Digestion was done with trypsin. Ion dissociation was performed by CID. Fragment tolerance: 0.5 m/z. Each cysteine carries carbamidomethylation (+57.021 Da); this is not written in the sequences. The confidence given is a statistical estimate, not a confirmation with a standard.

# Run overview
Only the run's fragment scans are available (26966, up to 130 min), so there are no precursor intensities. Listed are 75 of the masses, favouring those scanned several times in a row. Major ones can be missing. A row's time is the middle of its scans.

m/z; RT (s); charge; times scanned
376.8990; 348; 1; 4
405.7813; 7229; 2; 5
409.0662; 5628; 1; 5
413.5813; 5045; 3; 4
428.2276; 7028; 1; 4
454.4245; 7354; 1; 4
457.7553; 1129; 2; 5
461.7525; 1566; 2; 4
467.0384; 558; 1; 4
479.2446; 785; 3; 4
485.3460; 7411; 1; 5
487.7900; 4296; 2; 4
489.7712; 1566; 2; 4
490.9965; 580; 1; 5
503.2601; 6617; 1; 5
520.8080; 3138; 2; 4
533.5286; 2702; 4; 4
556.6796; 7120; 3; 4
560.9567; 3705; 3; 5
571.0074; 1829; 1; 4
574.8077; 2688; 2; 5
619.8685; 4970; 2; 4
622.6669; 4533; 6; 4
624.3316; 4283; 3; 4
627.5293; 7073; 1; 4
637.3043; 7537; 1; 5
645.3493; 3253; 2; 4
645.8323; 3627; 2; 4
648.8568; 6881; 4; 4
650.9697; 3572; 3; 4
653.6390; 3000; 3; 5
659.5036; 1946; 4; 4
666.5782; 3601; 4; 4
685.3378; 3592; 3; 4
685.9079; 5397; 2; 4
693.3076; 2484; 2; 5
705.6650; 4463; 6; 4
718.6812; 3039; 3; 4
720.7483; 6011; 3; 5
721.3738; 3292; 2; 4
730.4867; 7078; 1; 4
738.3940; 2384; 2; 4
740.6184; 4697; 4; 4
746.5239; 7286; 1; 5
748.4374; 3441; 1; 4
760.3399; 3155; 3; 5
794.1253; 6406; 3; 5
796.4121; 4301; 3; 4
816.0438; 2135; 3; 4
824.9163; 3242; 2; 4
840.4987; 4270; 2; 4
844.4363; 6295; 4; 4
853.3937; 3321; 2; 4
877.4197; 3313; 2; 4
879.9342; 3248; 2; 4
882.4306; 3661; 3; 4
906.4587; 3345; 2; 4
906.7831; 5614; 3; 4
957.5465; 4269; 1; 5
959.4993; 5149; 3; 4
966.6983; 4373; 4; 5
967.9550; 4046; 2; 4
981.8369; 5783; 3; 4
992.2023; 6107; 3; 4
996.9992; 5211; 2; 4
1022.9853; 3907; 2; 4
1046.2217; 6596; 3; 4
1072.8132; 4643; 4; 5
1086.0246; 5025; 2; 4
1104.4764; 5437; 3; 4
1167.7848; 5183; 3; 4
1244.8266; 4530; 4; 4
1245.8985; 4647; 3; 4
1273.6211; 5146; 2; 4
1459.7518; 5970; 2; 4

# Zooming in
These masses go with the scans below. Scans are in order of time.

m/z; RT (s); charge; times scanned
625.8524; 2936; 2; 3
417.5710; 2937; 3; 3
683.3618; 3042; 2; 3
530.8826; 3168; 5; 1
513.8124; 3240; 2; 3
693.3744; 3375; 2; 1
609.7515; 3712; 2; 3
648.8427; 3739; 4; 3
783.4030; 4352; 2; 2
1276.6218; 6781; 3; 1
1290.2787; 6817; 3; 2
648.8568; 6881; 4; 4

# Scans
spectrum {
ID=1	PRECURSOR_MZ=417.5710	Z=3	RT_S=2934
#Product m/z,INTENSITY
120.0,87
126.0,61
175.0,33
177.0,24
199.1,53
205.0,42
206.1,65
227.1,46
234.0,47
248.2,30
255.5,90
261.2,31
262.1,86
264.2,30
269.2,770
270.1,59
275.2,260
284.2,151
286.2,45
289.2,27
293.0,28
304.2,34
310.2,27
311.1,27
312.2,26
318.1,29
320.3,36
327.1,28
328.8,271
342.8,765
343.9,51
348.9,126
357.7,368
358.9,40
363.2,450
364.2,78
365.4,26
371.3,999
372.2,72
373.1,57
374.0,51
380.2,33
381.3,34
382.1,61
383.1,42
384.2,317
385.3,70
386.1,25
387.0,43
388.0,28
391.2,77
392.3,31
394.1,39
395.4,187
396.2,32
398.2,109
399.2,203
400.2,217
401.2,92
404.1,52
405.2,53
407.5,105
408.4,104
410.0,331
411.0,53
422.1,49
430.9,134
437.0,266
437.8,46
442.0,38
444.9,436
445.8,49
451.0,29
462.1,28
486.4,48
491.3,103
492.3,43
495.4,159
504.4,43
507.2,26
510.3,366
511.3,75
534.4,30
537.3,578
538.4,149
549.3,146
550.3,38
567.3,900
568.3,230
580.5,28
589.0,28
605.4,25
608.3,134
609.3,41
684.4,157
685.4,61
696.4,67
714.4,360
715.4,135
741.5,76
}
Peptide call: (+42.01)-RLPKFGFTSR (moderate, 70%); alternatively RLPK(+42.01)FGFTSR (very low, 30%)
The peaks do not settle the modification site.
Assigned peaks for the first candidate: y1+ at 175.0; y2+ at 262.1; y3+ at 363.2; y4+ at 510.3; y5+ at 567.3; y6+ at 714.4; y6++ at 357.7; b1+ at 199.1; b4+ at 537.3; b4++ at 269.2; b5+ at 684.4; b5++ at 342.8; b6+ at 741.5; b6++ at 371.3; b7++ at 444.9; b8++ at 495.4; y5-H2O+ at 549.3; a3+ at 381.3; y5++ or a2+ at 284.2; F immonium at 120.0; y3+ M+1 at 364.2; y4+ M+1 at 511.3; b4+ M+1 at 538.4; y5+ M+1 at 568.3; b5+ M+1 at 685.4; y6+ M+1 at 715.4

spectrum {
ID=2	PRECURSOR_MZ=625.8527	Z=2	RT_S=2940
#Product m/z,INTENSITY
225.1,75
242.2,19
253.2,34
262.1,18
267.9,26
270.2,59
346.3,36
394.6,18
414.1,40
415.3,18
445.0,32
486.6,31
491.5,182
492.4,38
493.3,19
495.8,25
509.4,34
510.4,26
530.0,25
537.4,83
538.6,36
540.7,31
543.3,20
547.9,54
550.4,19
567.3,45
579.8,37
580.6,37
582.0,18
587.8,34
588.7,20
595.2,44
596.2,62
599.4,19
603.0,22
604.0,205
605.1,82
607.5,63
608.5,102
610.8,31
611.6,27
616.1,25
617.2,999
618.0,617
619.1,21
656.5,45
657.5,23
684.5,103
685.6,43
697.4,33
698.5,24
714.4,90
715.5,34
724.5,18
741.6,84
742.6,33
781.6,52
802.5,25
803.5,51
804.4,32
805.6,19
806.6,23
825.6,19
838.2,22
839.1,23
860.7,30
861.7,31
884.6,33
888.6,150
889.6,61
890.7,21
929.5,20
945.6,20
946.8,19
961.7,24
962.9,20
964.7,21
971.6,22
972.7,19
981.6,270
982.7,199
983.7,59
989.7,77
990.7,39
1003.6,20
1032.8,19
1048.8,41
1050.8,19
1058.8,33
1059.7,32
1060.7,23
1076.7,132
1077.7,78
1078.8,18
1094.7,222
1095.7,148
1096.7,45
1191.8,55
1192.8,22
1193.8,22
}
Peptide call: RLPK(+42.01)FGFTSR (very high, 99%)
Assigned peaks: y5+ at 567.3; y6+ at 714.4; y7+ at 884.6; y8+ at 981.6; y8++ at 491.5; y9+ at 1094.7; b2+ at 270.2; b4+ at 537.4; b5+ at 684.5; b6+ at 741.6; b7+ at 888.6; b8+ at 989.7; b9+ at 1076.7; y3-NH3+ at 346.3; y6-NH3+ at 697.4; b2-NH3+ at 253.2; b8-H2O+ at 971.6; a4+ at 509.4; a5+ at 656.5; precursor-H2O++ at 617.2; b4+ M+1 at 538.6; b5+ M+1 at 685.6; y6+ M+1 at 715.5; b6+ M+1 at 742.6; b7+ M+1 at 889.6; y8+ M+1 at 982.7; b8+ M+1 at 990.7; y9+ M+1 at 1095.7

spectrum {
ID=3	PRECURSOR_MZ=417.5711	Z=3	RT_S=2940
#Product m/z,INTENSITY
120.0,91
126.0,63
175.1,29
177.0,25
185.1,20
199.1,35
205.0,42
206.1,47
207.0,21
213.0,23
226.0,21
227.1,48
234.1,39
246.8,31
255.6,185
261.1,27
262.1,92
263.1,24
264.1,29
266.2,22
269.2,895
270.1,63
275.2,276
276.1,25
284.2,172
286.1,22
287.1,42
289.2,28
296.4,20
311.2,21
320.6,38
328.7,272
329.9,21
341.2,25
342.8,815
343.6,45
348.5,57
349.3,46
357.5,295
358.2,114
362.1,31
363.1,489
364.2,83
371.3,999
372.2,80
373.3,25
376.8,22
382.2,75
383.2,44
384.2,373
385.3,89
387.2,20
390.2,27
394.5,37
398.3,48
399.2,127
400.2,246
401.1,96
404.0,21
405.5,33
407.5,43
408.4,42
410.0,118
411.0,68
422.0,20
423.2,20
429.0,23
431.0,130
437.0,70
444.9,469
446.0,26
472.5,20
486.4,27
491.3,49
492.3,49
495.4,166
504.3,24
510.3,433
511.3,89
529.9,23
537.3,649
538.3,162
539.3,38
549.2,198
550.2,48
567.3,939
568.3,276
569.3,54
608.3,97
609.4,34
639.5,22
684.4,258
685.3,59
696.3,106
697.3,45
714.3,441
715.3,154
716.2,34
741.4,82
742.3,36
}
Same neutral mass as scan 2, at another charge and at about the same time. Recurring here: that scan's b4+, b5+, b6+, y5+ and y6+.
Peptide call: RLPK(+42.01)FGFTSR (high, 90%); alternatively (+42.01)-RLPKFGFTSR (very low, 5%)
The peaks do not settle the modification site.
Assigned peaks for the first candidate: y1+ at 175.1; y2+ at 262.1; y3+ at 363.1; y4+ at 510.3; y4++ at 255.6; y5+ at 567.3; y5++ at 284.2; y6+ at 714.3; y6++ at 357.5; b4+ at 537.3; b4++ at 269.2; b5+ at 684.4; b5++ at 342.8; b6+ at 741.4; b6++ at 371.3; b7++ at 444.9; b8++ at 495.4; y5-H2O+ at 549.2; y5-H2O++ at 275.2; y6-H2O+ at 696.3; F immonium at 120.0; y3+ M+1 at 364.2; y4+ M+1 at 511.3; b4+ M+1 at 538.3; y5+ M+1 at 568.3; b5+ M+1 at 685.3; y6+ M+1 at 715.3; b6+ M+1 at 742.3

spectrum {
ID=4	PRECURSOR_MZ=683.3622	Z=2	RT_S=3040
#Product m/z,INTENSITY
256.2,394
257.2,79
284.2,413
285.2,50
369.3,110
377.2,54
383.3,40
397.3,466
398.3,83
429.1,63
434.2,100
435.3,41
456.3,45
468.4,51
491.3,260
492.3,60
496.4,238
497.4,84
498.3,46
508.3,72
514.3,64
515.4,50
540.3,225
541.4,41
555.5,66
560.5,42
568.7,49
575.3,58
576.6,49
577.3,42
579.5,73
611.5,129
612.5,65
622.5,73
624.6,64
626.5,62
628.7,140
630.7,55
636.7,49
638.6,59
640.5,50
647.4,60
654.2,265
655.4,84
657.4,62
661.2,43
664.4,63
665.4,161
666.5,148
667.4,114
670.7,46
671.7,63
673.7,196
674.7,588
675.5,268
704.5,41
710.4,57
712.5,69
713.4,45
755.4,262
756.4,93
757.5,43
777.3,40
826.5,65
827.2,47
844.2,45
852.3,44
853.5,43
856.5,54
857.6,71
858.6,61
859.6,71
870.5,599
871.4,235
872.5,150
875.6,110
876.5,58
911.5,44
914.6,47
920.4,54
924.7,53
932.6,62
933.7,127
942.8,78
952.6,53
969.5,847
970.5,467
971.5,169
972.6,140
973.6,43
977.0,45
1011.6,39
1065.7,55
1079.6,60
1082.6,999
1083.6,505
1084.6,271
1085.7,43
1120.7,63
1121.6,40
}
Peptide call: K(+42.01)IIVDTYGGMAR (very high, 99%)
Assigned peaks: y3+ at 377.2; y4+ at 434.2; y5+ at 491.3; y6+ at 654.2; y7+ at 755.4; y8+ at 870.5; y9+ at 969.5; y10+ at 1082.6; b2+ at 284.2; b3+ at 397.3; b4+ at 496.4; b5+ at 611.5; b6+ at 712.5; b7+ at 875.6; b8+ at 932.6; b10+ at 1120.7; b7-H2O+ at 857.6; b8-H2O+ at 914.6; a2+ at 256.2; a3+ at 369.3; a4+ at 468.4; precursor-H2O++ at 674.7; b3+ M+1 at 398.3; y4+ M+1 at 435.3; y5+ M+1 at 492.3; b4+ M+1 at 497.4; b5+ M+1 at 612.5; y6+ M+1 at 655.4; y7+ M+1 at 756.4; y8+ M+1 at 871.4; b7+ M+1 at 876.5; y9+ M+1 at 970.5; y10+ M+1 at 1083.6; b10+ M+1 at 1121.6

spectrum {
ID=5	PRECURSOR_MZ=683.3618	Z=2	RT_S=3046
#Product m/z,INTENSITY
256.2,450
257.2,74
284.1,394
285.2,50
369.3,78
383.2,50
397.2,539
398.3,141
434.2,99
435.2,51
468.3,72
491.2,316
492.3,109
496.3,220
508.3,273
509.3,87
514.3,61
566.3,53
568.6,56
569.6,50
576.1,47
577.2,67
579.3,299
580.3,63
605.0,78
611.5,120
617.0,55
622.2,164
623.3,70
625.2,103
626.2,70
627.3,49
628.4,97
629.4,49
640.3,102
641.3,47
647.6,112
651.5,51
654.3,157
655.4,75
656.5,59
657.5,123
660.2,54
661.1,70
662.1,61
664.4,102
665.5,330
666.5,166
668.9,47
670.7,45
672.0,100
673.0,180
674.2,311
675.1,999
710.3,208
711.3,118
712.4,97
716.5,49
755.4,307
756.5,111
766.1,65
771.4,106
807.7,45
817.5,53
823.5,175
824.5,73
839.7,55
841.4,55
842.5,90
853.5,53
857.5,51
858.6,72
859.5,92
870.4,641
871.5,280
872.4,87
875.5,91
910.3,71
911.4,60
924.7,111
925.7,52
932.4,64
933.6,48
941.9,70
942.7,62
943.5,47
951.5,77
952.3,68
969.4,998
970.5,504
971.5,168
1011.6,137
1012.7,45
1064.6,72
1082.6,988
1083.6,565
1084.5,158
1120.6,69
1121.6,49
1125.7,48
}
The same precursor as scan 4 and at about the same time. Recurring here: scan 4's b10+, y4+, y5+, y6+, y7+, y8+, y9+ and y10+.
Peptide call: K(+42.01)IIVDTYGGMAR (very high, 99%)
Assigned peaks: y4+ at 434.2; y5+ at 491.2; y6+ at 654.3; y7+ at 755.4; y8+ at 870.4; y9+ at 969.4; y10+ at 1082.6; b2+ at 284.1; b3+ at 397.2; b4+ at 496.3; b5+ at 611.5; b6+ at 712.4; b7+ at 875.5; b8+ at 932.4; b10+ at 1120.6; y9-H2O+ at 951.5; y10-H2O+ at 1064.6; b7-H2O+ at 857.5; b7-NH3+ at 858.6; a2+ at 256.2; a3+ at 369.3; a4+ at 468.3; precursor-H2O++ at 674.2; b3+ M+1 at 398.3; y5+ M+1 at 492.3; y6+ M+1 at 655.4; y7+ M+1 at 756.5; y8+ M+1 at 871.5; b8+ M+1 at 933.6; y9+ M+1 at 970.5; y10+ M+1 at 1083.6; b10+ M+1 at 1121.6

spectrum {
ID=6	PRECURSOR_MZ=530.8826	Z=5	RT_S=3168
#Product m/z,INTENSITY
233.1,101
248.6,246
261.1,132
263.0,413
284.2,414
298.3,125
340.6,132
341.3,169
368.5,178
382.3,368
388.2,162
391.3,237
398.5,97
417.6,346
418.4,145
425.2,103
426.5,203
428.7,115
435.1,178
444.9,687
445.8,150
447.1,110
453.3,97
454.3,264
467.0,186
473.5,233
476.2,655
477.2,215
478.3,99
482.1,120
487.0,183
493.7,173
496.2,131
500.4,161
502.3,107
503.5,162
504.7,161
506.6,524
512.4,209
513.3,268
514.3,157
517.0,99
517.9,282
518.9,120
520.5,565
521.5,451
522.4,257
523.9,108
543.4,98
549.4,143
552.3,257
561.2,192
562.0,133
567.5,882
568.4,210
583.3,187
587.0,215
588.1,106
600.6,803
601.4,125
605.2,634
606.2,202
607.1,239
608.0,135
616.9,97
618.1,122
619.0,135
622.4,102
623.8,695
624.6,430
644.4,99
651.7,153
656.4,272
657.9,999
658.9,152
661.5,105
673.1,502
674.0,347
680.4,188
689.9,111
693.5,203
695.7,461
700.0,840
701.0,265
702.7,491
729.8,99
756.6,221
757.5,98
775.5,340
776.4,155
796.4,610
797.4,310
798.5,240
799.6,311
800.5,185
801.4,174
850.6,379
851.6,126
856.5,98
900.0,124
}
Peptide call: RSHDALTAVTSLSVDKTSGEK(+42.01)HLR (low, 55%); alternatively RSHDALTAVTSLSVDK(+42.01)TSGEKHLR (low, 40%)
The peaks do not settle the modification site.
Assigned peaks for the first candidate: y3+ at 425.2; y12++ at 700.0; y13++ at 756.6; y15++ at 850.6; y16++ at 900.0; y16+++ at 600.6; y18+++ at 657.9; y19+++ at 695.7; b4+ at 496.2; b5++ at 284.2; b6+ at 680.4; b9++ at 476.2; y15+++ or b5+ at 567.5

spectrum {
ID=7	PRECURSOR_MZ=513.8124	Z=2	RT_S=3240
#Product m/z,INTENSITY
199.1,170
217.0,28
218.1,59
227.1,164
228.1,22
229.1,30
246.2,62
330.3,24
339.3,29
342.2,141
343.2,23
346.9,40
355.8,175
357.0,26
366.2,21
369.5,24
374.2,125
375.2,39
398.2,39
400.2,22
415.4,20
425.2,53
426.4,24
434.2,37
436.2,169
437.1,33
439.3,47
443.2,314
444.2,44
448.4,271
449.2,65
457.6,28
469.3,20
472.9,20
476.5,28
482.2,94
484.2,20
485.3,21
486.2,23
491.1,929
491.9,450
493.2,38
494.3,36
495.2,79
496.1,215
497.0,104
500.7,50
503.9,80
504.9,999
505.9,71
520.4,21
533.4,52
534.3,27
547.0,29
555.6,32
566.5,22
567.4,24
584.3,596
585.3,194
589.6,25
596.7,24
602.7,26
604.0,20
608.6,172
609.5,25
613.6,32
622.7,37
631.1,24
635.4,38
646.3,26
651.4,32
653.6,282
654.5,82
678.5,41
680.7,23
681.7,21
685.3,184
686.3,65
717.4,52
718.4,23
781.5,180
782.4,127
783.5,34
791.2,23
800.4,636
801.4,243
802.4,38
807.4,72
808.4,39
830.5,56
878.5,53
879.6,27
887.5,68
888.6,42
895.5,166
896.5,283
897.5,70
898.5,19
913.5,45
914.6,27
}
Peptide call: LLDTPIKNL (very high, 99%)
Assigned peaks: y2+ at 246.2; y3+ at 374.2; y5+ at 584.3; y6+ at 685.3; y7+ at 800.4; y8+ at 913.5; b2+ at 227.1; b3+ at 342.2; b4+ at 443.2; b7+ at 781.5; b8+ at 895.5; y2-NH3+ at 229.1; y4-H2O+ at 469.3; y8-NH3+ at 896.5; b4-H2O+ at 425.2; b6-H2O+ at 635.4; b8-NH3+ at 878.5; a2+ at 199.1; b8++ or y8-H2O++ at 448.4; precursor-H2O++ at 504.9; y3+ M+1 at 375.2; b4+ M+1 at 444.2; y5+ M+1 at 585.3; y6+ M+1 at 686.3; y7+ M+1 at 801.4; b8-NH3+ M+1 at 879.6; y8-NH3+ M+1 at 897.5; y8+ M+1 at 914.6

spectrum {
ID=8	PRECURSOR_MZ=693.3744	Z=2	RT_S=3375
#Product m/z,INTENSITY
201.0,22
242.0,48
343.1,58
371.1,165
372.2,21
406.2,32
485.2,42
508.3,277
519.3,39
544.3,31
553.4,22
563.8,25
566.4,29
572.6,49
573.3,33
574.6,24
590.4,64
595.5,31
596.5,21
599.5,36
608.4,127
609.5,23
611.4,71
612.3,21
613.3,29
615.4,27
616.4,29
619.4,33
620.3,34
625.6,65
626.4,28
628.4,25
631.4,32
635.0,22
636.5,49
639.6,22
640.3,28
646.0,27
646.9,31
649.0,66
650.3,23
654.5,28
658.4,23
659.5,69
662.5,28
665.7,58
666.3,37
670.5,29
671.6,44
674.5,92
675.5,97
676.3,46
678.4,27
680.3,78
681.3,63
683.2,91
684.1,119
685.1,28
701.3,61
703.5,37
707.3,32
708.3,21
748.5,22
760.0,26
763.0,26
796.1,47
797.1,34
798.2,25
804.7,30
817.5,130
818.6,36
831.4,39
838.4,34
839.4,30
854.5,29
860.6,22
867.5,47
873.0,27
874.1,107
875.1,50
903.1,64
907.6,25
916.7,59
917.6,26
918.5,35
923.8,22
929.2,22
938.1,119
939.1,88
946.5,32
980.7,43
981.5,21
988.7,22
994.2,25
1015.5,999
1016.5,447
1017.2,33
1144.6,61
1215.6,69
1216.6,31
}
Peptide call: AVAEPSGALALAGMK (very high, 99%)
Assigned peaks: y4+ at 406.2; y5+ at 519.3; y6+ at 590.4; y9+ at 831.4; y10+ at 918.5; y11+ at 1015.5; y11++ at 508.3; y12+ at 1144.6; y13+ at 1215.6; y13++ at 608.4; b4+ at 371.1; b8+ at 683.2; b10+ at 867.5; a4+ at 343.1; precursor-H2O++ at 684.1; b4+ M+1 at 372.2; y11+ M+1 at 1016.5; y13+ M+1 at 1216.6

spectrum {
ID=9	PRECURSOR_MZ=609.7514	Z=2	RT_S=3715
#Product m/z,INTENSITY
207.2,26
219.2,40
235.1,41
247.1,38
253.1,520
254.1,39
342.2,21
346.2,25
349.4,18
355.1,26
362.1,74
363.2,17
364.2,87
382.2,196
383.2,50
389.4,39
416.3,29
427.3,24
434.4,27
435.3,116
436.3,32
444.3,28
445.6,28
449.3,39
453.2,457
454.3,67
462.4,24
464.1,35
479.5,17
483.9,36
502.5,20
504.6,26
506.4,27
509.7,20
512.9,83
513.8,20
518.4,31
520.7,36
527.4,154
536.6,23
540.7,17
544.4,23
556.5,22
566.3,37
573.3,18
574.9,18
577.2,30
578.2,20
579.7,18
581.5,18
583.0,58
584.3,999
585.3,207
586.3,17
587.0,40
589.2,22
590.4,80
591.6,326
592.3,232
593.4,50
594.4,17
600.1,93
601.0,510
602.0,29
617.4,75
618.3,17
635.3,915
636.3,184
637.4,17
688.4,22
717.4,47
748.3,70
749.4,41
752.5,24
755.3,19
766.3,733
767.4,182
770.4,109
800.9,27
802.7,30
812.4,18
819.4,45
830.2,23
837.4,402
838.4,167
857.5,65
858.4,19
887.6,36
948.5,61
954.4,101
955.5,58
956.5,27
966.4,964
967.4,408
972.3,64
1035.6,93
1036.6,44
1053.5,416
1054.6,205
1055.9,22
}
Peptide call: FVDSGEMAESF (very high, 99%)
Assigned peaks: y2+ at 253.1; y3+ at 382.2; y4+ at 453.2; y5+ at 584.3; y7+ at 770.4; y9+ at 972.3; b2+ at 247.1; b3+ at 362.1; b4+ at 449.3; b6+ at 635.3; b7+ at 766.3; b8+ at 837.4; b9+ at 966.4; b10+ at 1053.5; y2-H2O+ at 235.1; y3-H2O+ at 364.2; y4-H2O+ at 435.3; y5-H2O+ at 566.3; y9-H2O+ at 954.4; b6-H2O+ at 617.4; b7-H2O+ at 748.3; b8-H2O+ at 819.4; b9-H2O+ at 948.5; b10-H2O+ at 1035.6; a2+ at 219.2; precursor-H2O++ at 601.0; b3+ M+1 at 363.2; y3+ M+1 at 383.2; y4+ M+1 at 454.3; y5+ M+1 at 585.3; b6+ M+1 at 636.3; b7-H2O+ M+1 at 749.4; b7+ M+1 at 767.4; b8+ M+1 at 838.4; y9-H2O+ M+1 at 955.5; b9+ M+1 at 967.4; b10-H2O+ M+1 at 1036.6; b10+ M+1 at 1054.6

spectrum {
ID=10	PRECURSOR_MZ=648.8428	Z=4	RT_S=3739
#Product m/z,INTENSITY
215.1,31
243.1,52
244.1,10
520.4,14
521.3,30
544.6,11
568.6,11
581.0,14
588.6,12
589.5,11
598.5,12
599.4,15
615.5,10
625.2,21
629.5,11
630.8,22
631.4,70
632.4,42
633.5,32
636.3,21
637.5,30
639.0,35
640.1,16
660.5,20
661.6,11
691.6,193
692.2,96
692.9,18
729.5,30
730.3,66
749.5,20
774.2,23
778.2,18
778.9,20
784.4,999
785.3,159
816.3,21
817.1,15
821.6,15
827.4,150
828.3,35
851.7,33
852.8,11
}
Peptide call: LEYDPNRSANIALVLYKDGERR (very high, 99%)
Assigned peaks: y11++ at 660.5; y13++ at 774.2; y18+++ at 691.6; y20+++ at 784.4; y21+++ at 827.4; b2+ at 243.1; b4+ at 521.3; b11++ at 637.5; b13++ at 729.5; a2+ at 215.1

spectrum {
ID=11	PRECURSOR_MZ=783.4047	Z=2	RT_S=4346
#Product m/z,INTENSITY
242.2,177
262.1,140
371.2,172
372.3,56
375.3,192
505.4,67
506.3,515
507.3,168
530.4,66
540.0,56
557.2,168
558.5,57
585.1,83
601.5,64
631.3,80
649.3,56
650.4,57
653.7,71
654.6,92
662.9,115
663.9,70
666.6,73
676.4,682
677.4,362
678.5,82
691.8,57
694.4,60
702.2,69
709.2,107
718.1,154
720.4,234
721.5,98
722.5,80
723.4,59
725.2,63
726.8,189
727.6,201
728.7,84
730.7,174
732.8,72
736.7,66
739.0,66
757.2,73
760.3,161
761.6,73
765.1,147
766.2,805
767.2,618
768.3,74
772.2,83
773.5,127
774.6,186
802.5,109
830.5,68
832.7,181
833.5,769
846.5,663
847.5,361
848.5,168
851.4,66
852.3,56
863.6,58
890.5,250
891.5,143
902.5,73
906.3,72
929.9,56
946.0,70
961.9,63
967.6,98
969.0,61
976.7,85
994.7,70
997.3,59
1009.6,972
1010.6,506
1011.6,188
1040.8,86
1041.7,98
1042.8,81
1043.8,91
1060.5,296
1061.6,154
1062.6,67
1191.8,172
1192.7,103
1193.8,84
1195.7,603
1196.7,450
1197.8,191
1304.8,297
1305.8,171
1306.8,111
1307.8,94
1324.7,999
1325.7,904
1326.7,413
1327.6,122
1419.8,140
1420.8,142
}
Peptide call: LQEWYK(+42.01)K(+42.01)MLDK (high, 90%)
Assigned peaks: y2+ at 262.1; y3+ at 375.3; y4+ at 506.3; y5+ at 676.4; y6+ at 846.5; y7+ at 1009.6; y7++ at 505.4; y8+ at 1195.7; y9+ at 1324.7; y9++ at 662.9; b2+ at 242.2; b3+ at 371.2; b4+ at 557.2; b5+ at 720.4; b6+ at 890.5; b7+ at 1060.5; b8+ at 1191.8; b9+ at 1304.8; b10+ at 1419.8; precursor-H2O++ at 774.6; b3+ M+1 at 372.3; y4+ M+1 at 507.3; y5+ M+1 at 677.4; b5+ M+1 at 721.5; y6+ M+1 at 847.5; b6+ M+1 at 891.5; y7+ M+1 at 1010.6; b7+ M+1 at 1061.6; b8+ M+1 at 1192.7; y8+ M+1 at 1196.7; b9+ M+1 at 1305.8; y9+ M+1 at 1325.7; b10+ M+1 at 1420.8

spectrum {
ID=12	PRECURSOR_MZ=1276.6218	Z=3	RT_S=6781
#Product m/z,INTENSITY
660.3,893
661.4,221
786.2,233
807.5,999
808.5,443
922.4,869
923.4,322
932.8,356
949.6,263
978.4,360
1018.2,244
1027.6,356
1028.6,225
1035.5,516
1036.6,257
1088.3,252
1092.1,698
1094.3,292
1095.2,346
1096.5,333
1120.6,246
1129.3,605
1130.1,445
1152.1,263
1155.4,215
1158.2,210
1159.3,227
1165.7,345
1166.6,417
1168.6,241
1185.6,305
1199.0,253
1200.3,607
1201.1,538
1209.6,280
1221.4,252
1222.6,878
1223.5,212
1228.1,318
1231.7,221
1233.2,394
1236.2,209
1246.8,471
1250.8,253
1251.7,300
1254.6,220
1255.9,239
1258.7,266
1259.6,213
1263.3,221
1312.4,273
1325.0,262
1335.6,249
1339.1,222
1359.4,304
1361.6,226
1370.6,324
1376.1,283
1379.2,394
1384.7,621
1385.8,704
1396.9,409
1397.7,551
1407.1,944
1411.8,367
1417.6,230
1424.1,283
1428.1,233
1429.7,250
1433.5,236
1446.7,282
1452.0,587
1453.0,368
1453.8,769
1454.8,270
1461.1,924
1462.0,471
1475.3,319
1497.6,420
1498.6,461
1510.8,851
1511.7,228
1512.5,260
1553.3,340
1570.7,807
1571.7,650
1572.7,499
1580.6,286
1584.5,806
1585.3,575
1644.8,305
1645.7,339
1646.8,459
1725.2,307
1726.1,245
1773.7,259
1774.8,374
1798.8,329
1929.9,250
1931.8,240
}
Peptide call: LTKGQEHALENYWPVMGVEFSEDMLDFPALFGR isolated at M+1 (high, 85%)
Assigned peaks: y6+ at 660.3; y7+ at 807.5; y8+ at 922.4; y9+ at 1035.5; y10+ at 1166.6; y13+ at 1497.6; y14+ at 1644.8; y15+ at 1773.7; y17+ at 1929.9; y20++ at 1129.3; b12+ at 1384.7; b13+ at 1570.7; b16++ at 949.6; b18++ at 1027.6; b19++ at 1092.1; b20++ at 1165.7; b24++ at 1396.9; b26++ at 1510.8; b27++ at 1584.5; b30++ at 1725.2; b31++ at 1798.8; b9+ or b17++ at 978.4; y6+ M+1 at 661.4; y7+ M+1 at 808.5; y8+ M+1 at 923.4; y9+ M+1 at 1036.6; y13+ M+1 at 1498.6; b13+ M+1 at 1571.7; y14+ M+1 at 1645.7

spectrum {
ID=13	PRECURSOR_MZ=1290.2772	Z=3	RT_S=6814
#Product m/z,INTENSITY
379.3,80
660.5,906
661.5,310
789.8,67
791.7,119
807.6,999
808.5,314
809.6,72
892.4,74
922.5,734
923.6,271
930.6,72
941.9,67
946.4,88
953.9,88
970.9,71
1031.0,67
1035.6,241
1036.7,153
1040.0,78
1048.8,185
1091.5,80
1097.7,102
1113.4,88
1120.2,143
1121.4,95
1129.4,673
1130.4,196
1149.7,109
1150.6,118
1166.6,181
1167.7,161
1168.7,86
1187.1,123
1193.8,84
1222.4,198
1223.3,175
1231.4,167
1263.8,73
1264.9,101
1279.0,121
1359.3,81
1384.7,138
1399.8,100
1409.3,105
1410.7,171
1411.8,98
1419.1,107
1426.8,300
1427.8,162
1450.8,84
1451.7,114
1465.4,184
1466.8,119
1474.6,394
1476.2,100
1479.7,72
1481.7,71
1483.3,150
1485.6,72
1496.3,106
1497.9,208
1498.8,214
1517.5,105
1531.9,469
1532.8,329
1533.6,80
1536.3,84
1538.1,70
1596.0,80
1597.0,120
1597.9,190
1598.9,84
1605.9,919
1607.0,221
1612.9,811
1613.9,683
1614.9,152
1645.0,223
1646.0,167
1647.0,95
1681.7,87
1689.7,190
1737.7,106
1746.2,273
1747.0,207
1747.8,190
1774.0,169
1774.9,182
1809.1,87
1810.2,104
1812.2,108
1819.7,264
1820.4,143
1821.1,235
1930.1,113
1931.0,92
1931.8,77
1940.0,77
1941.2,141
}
Peptide call: LTK(+42.01)GQEHALENYWPVMGVEFSEDMLDFPALFGR (very high, 98%)
Assigned peaks: y3+ at 379.3; y6+ at 660.5; y7+ at 807.6; y8+ at 922.5; y9+ at 1035.6; y10+ at 1166.6; y12+ at 1410.7; y13+ at 1497.9; y15+ at 1774.0; y17+ at 1930.1; y18++ at 1031.0; y20++ at 1129.4; y21++ at 1222.4; y25++ at 1481.7; y26++ at 1517.5; b10+ at 1149.7; b12+ at 1426.8; b13+ at 1612.9; b15+ at 1809.1; b16+ at 1940.0; b16++ at 970.9; b18++ at 1048.8; b19++ at 1113.4; b20+++ at 791.7; b25++ at 1474.6; b26++ at 1531.9; b29++ at 1689.7; b30++ at 1746.2; b31++ at 1819.7; y13-H2O+ at 1479.7; y20-H2O++ at 1120.2; b25-H2O++ at 1465.4; y14+ or b28-H2O++ at 1645.0; y6+ M+1 at 661.5; y7+ M+1 at 808.5; y8+ M+1 at 923.6; y9+ M+1 at 1036.7; y10+ M+1 at 1167.7; y12+ M+1 at 1411.8; b12+ M+1 at 1427.8; y13+ M+1 at 1498.8; b13+ M+1 at 1613.9; y15+ M+1 at 1774.9; b15+ M+1 at 1810.2; y17+ M+1 at 1931.0

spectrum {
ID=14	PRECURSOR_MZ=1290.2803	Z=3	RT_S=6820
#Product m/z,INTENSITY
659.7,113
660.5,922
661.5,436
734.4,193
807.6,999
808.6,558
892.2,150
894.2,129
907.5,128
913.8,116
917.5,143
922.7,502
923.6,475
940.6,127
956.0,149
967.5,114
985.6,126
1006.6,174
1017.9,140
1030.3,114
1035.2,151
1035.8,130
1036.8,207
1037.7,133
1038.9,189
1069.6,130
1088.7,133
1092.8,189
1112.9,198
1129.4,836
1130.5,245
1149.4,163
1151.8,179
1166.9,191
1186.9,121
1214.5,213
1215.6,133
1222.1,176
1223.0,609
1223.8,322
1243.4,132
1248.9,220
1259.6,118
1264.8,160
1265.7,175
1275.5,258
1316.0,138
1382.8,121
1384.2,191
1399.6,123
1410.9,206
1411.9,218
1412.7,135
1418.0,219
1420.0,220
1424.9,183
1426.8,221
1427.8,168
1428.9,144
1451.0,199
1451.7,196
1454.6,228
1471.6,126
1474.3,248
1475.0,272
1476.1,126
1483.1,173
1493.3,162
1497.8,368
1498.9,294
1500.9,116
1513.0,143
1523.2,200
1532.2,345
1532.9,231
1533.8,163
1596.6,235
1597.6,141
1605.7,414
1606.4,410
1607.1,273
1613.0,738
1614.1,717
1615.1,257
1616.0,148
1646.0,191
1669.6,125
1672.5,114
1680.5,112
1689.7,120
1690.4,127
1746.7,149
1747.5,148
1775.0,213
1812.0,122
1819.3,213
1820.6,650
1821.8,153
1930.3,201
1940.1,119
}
The same precursor as scan 13 and at about the same time. Shared peaks include scan 13's y7+, y8+, y9+, y10+, y12+, y13+, y20++ and y21++.
Peptide call: LTK(+42.01)GQEHALENYWPVMGVEFSEDMLDFPALFGR (very high, 98%)
Assigned peaks: y6+ at 660.5; y7+ at 807.6; y8+ at 922.7; y9+ at 1035.8; y10+ at 1166.9; y12+ at 1410.9; y13+ at 1497.8; y20++ at 1129.4; y21++ at 1222.1; b8+ at 907.5; b12+ at 1426.8; b13+ at 1613.0; b16+ at 1940.1; b20++ at 1186.9; b24++ at 1418.0; b25++ at 1474.3; b27++ at 1605.7; y11-NH3+ at 1264.8; y6+ M+1 at 661.5; y7+ M+1 at 808.6; y12+ M+1 at 1411.9; b12+ M+1 at 1427.8; y13+ M+1 at 1498.9; b13+ M+1 at 1614.1

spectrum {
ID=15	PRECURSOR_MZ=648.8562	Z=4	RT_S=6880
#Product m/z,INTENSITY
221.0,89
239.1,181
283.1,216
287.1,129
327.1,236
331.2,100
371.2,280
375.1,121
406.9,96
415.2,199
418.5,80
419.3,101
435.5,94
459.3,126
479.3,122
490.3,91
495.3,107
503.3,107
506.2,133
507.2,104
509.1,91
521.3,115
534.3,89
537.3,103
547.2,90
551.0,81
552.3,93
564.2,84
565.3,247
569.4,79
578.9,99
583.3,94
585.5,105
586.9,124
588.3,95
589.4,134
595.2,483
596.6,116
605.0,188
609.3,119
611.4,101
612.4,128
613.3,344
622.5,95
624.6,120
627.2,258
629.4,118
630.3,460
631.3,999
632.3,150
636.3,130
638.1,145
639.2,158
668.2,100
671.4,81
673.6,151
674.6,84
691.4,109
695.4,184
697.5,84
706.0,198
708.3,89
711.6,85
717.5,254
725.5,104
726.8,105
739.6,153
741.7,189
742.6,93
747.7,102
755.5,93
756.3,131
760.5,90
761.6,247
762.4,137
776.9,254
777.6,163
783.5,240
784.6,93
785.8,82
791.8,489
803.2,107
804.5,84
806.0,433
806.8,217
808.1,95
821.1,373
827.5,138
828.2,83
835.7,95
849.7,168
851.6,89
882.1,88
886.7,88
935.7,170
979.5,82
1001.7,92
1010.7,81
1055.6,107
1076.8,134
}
Peptide call: no reliable match

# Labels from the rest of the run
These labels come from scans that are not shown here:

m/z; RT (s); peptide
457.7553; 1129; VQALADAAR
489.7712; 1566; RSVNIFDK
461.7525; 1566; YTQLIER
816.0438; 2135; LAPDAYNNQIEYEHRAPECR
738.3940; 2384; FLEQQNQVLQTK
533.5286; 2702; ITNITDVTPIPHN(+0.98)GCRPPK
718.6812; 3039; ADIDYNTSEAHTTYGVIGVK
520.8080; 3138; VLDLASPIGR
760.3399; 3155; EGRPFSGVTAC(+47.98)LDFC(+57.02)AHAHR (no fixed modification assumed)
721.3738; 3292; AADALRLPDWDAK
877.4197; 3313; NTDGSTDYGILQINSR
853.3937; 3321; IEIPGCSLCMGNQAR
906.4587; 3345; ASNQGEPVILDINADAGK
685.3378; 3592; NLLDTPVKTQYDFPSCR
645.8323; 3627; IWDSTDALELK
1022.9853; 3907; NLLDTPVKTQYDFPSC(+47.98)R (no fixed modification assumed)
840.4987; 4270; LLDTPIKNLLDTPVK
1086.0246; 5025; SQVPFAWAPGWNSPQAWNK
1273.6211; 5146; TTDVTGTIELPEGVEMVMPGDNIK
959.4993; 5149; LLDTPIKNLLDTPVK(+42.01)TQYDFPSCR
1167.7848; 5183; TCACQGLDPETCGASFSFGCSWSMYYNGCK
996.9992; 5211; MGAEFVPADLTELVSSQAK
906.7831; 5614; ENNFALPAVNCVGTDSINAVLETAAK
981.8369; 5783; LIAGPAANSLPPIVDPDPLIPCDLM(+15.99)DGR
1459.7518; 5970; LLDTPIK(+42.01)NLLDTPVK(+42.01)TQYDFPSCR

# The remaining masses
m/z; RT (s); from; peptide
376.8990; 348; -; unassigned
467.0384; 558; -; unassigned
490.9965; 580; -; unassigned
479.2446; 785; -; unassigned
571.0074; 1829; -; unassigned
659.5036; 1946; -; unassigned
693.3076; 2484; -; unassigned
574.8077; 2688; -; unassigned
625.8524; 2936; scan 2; RLPK(+42.01)FGFTSR
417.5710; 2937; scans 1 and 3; RLPK(+42.01)FGFTSR (site uncertain)
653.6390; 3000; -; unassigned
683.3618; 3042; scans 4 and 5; K(+42.01)IIVDTYGGMAR
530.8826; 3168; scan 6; RSHDALTAVTSLSVDKTSGEK(+42.01)HLR (site uncertain)
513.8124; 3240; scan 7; LLDTPIKNL
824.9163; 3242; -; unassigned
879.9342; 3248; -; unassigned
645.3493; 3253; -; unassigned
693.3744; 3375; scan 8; AVAEPSGALALAGMK
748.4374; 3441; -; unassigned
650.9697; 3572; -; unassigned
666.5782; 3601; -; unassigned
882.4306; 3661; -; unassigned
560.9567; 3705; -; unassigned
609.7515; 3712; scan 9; FVDSGEMAESF
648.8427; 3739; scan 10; LEYDPNRSANIALVLYKDGERR
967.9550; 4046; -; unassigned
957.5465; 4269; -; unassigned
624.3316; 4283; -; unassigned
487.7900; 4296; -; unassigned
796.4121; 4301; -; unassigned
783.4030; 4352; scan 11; LQEWYK(+42.01)K(+42.01)MLDK
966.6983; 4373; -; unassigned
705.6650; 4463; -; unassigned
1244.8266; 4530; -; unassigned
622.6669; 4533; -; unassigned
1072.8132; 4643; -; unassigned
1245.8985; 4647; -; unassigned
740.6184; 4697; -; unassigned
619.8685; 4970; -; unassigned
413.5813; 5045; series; probably a PEG-type polymer or detergent, in a series with steps of C2H4O
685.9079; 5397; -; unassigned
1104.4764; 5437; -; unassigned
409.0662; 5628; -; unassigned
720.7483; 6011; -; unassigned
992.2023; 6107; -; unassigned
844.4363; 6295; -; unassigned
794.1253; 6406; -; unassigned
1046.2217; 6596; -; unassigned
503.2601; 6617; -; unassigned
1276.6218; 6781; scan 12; LTKGQEHALENYWPVMGVEFSEDMLDFPALFGR isolated at M+1
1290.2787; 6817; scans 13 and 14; LTK(+42.01)GQEHALENYWPVMGVEFSEDMLDFPALFGR
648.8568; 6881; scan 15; unassigned
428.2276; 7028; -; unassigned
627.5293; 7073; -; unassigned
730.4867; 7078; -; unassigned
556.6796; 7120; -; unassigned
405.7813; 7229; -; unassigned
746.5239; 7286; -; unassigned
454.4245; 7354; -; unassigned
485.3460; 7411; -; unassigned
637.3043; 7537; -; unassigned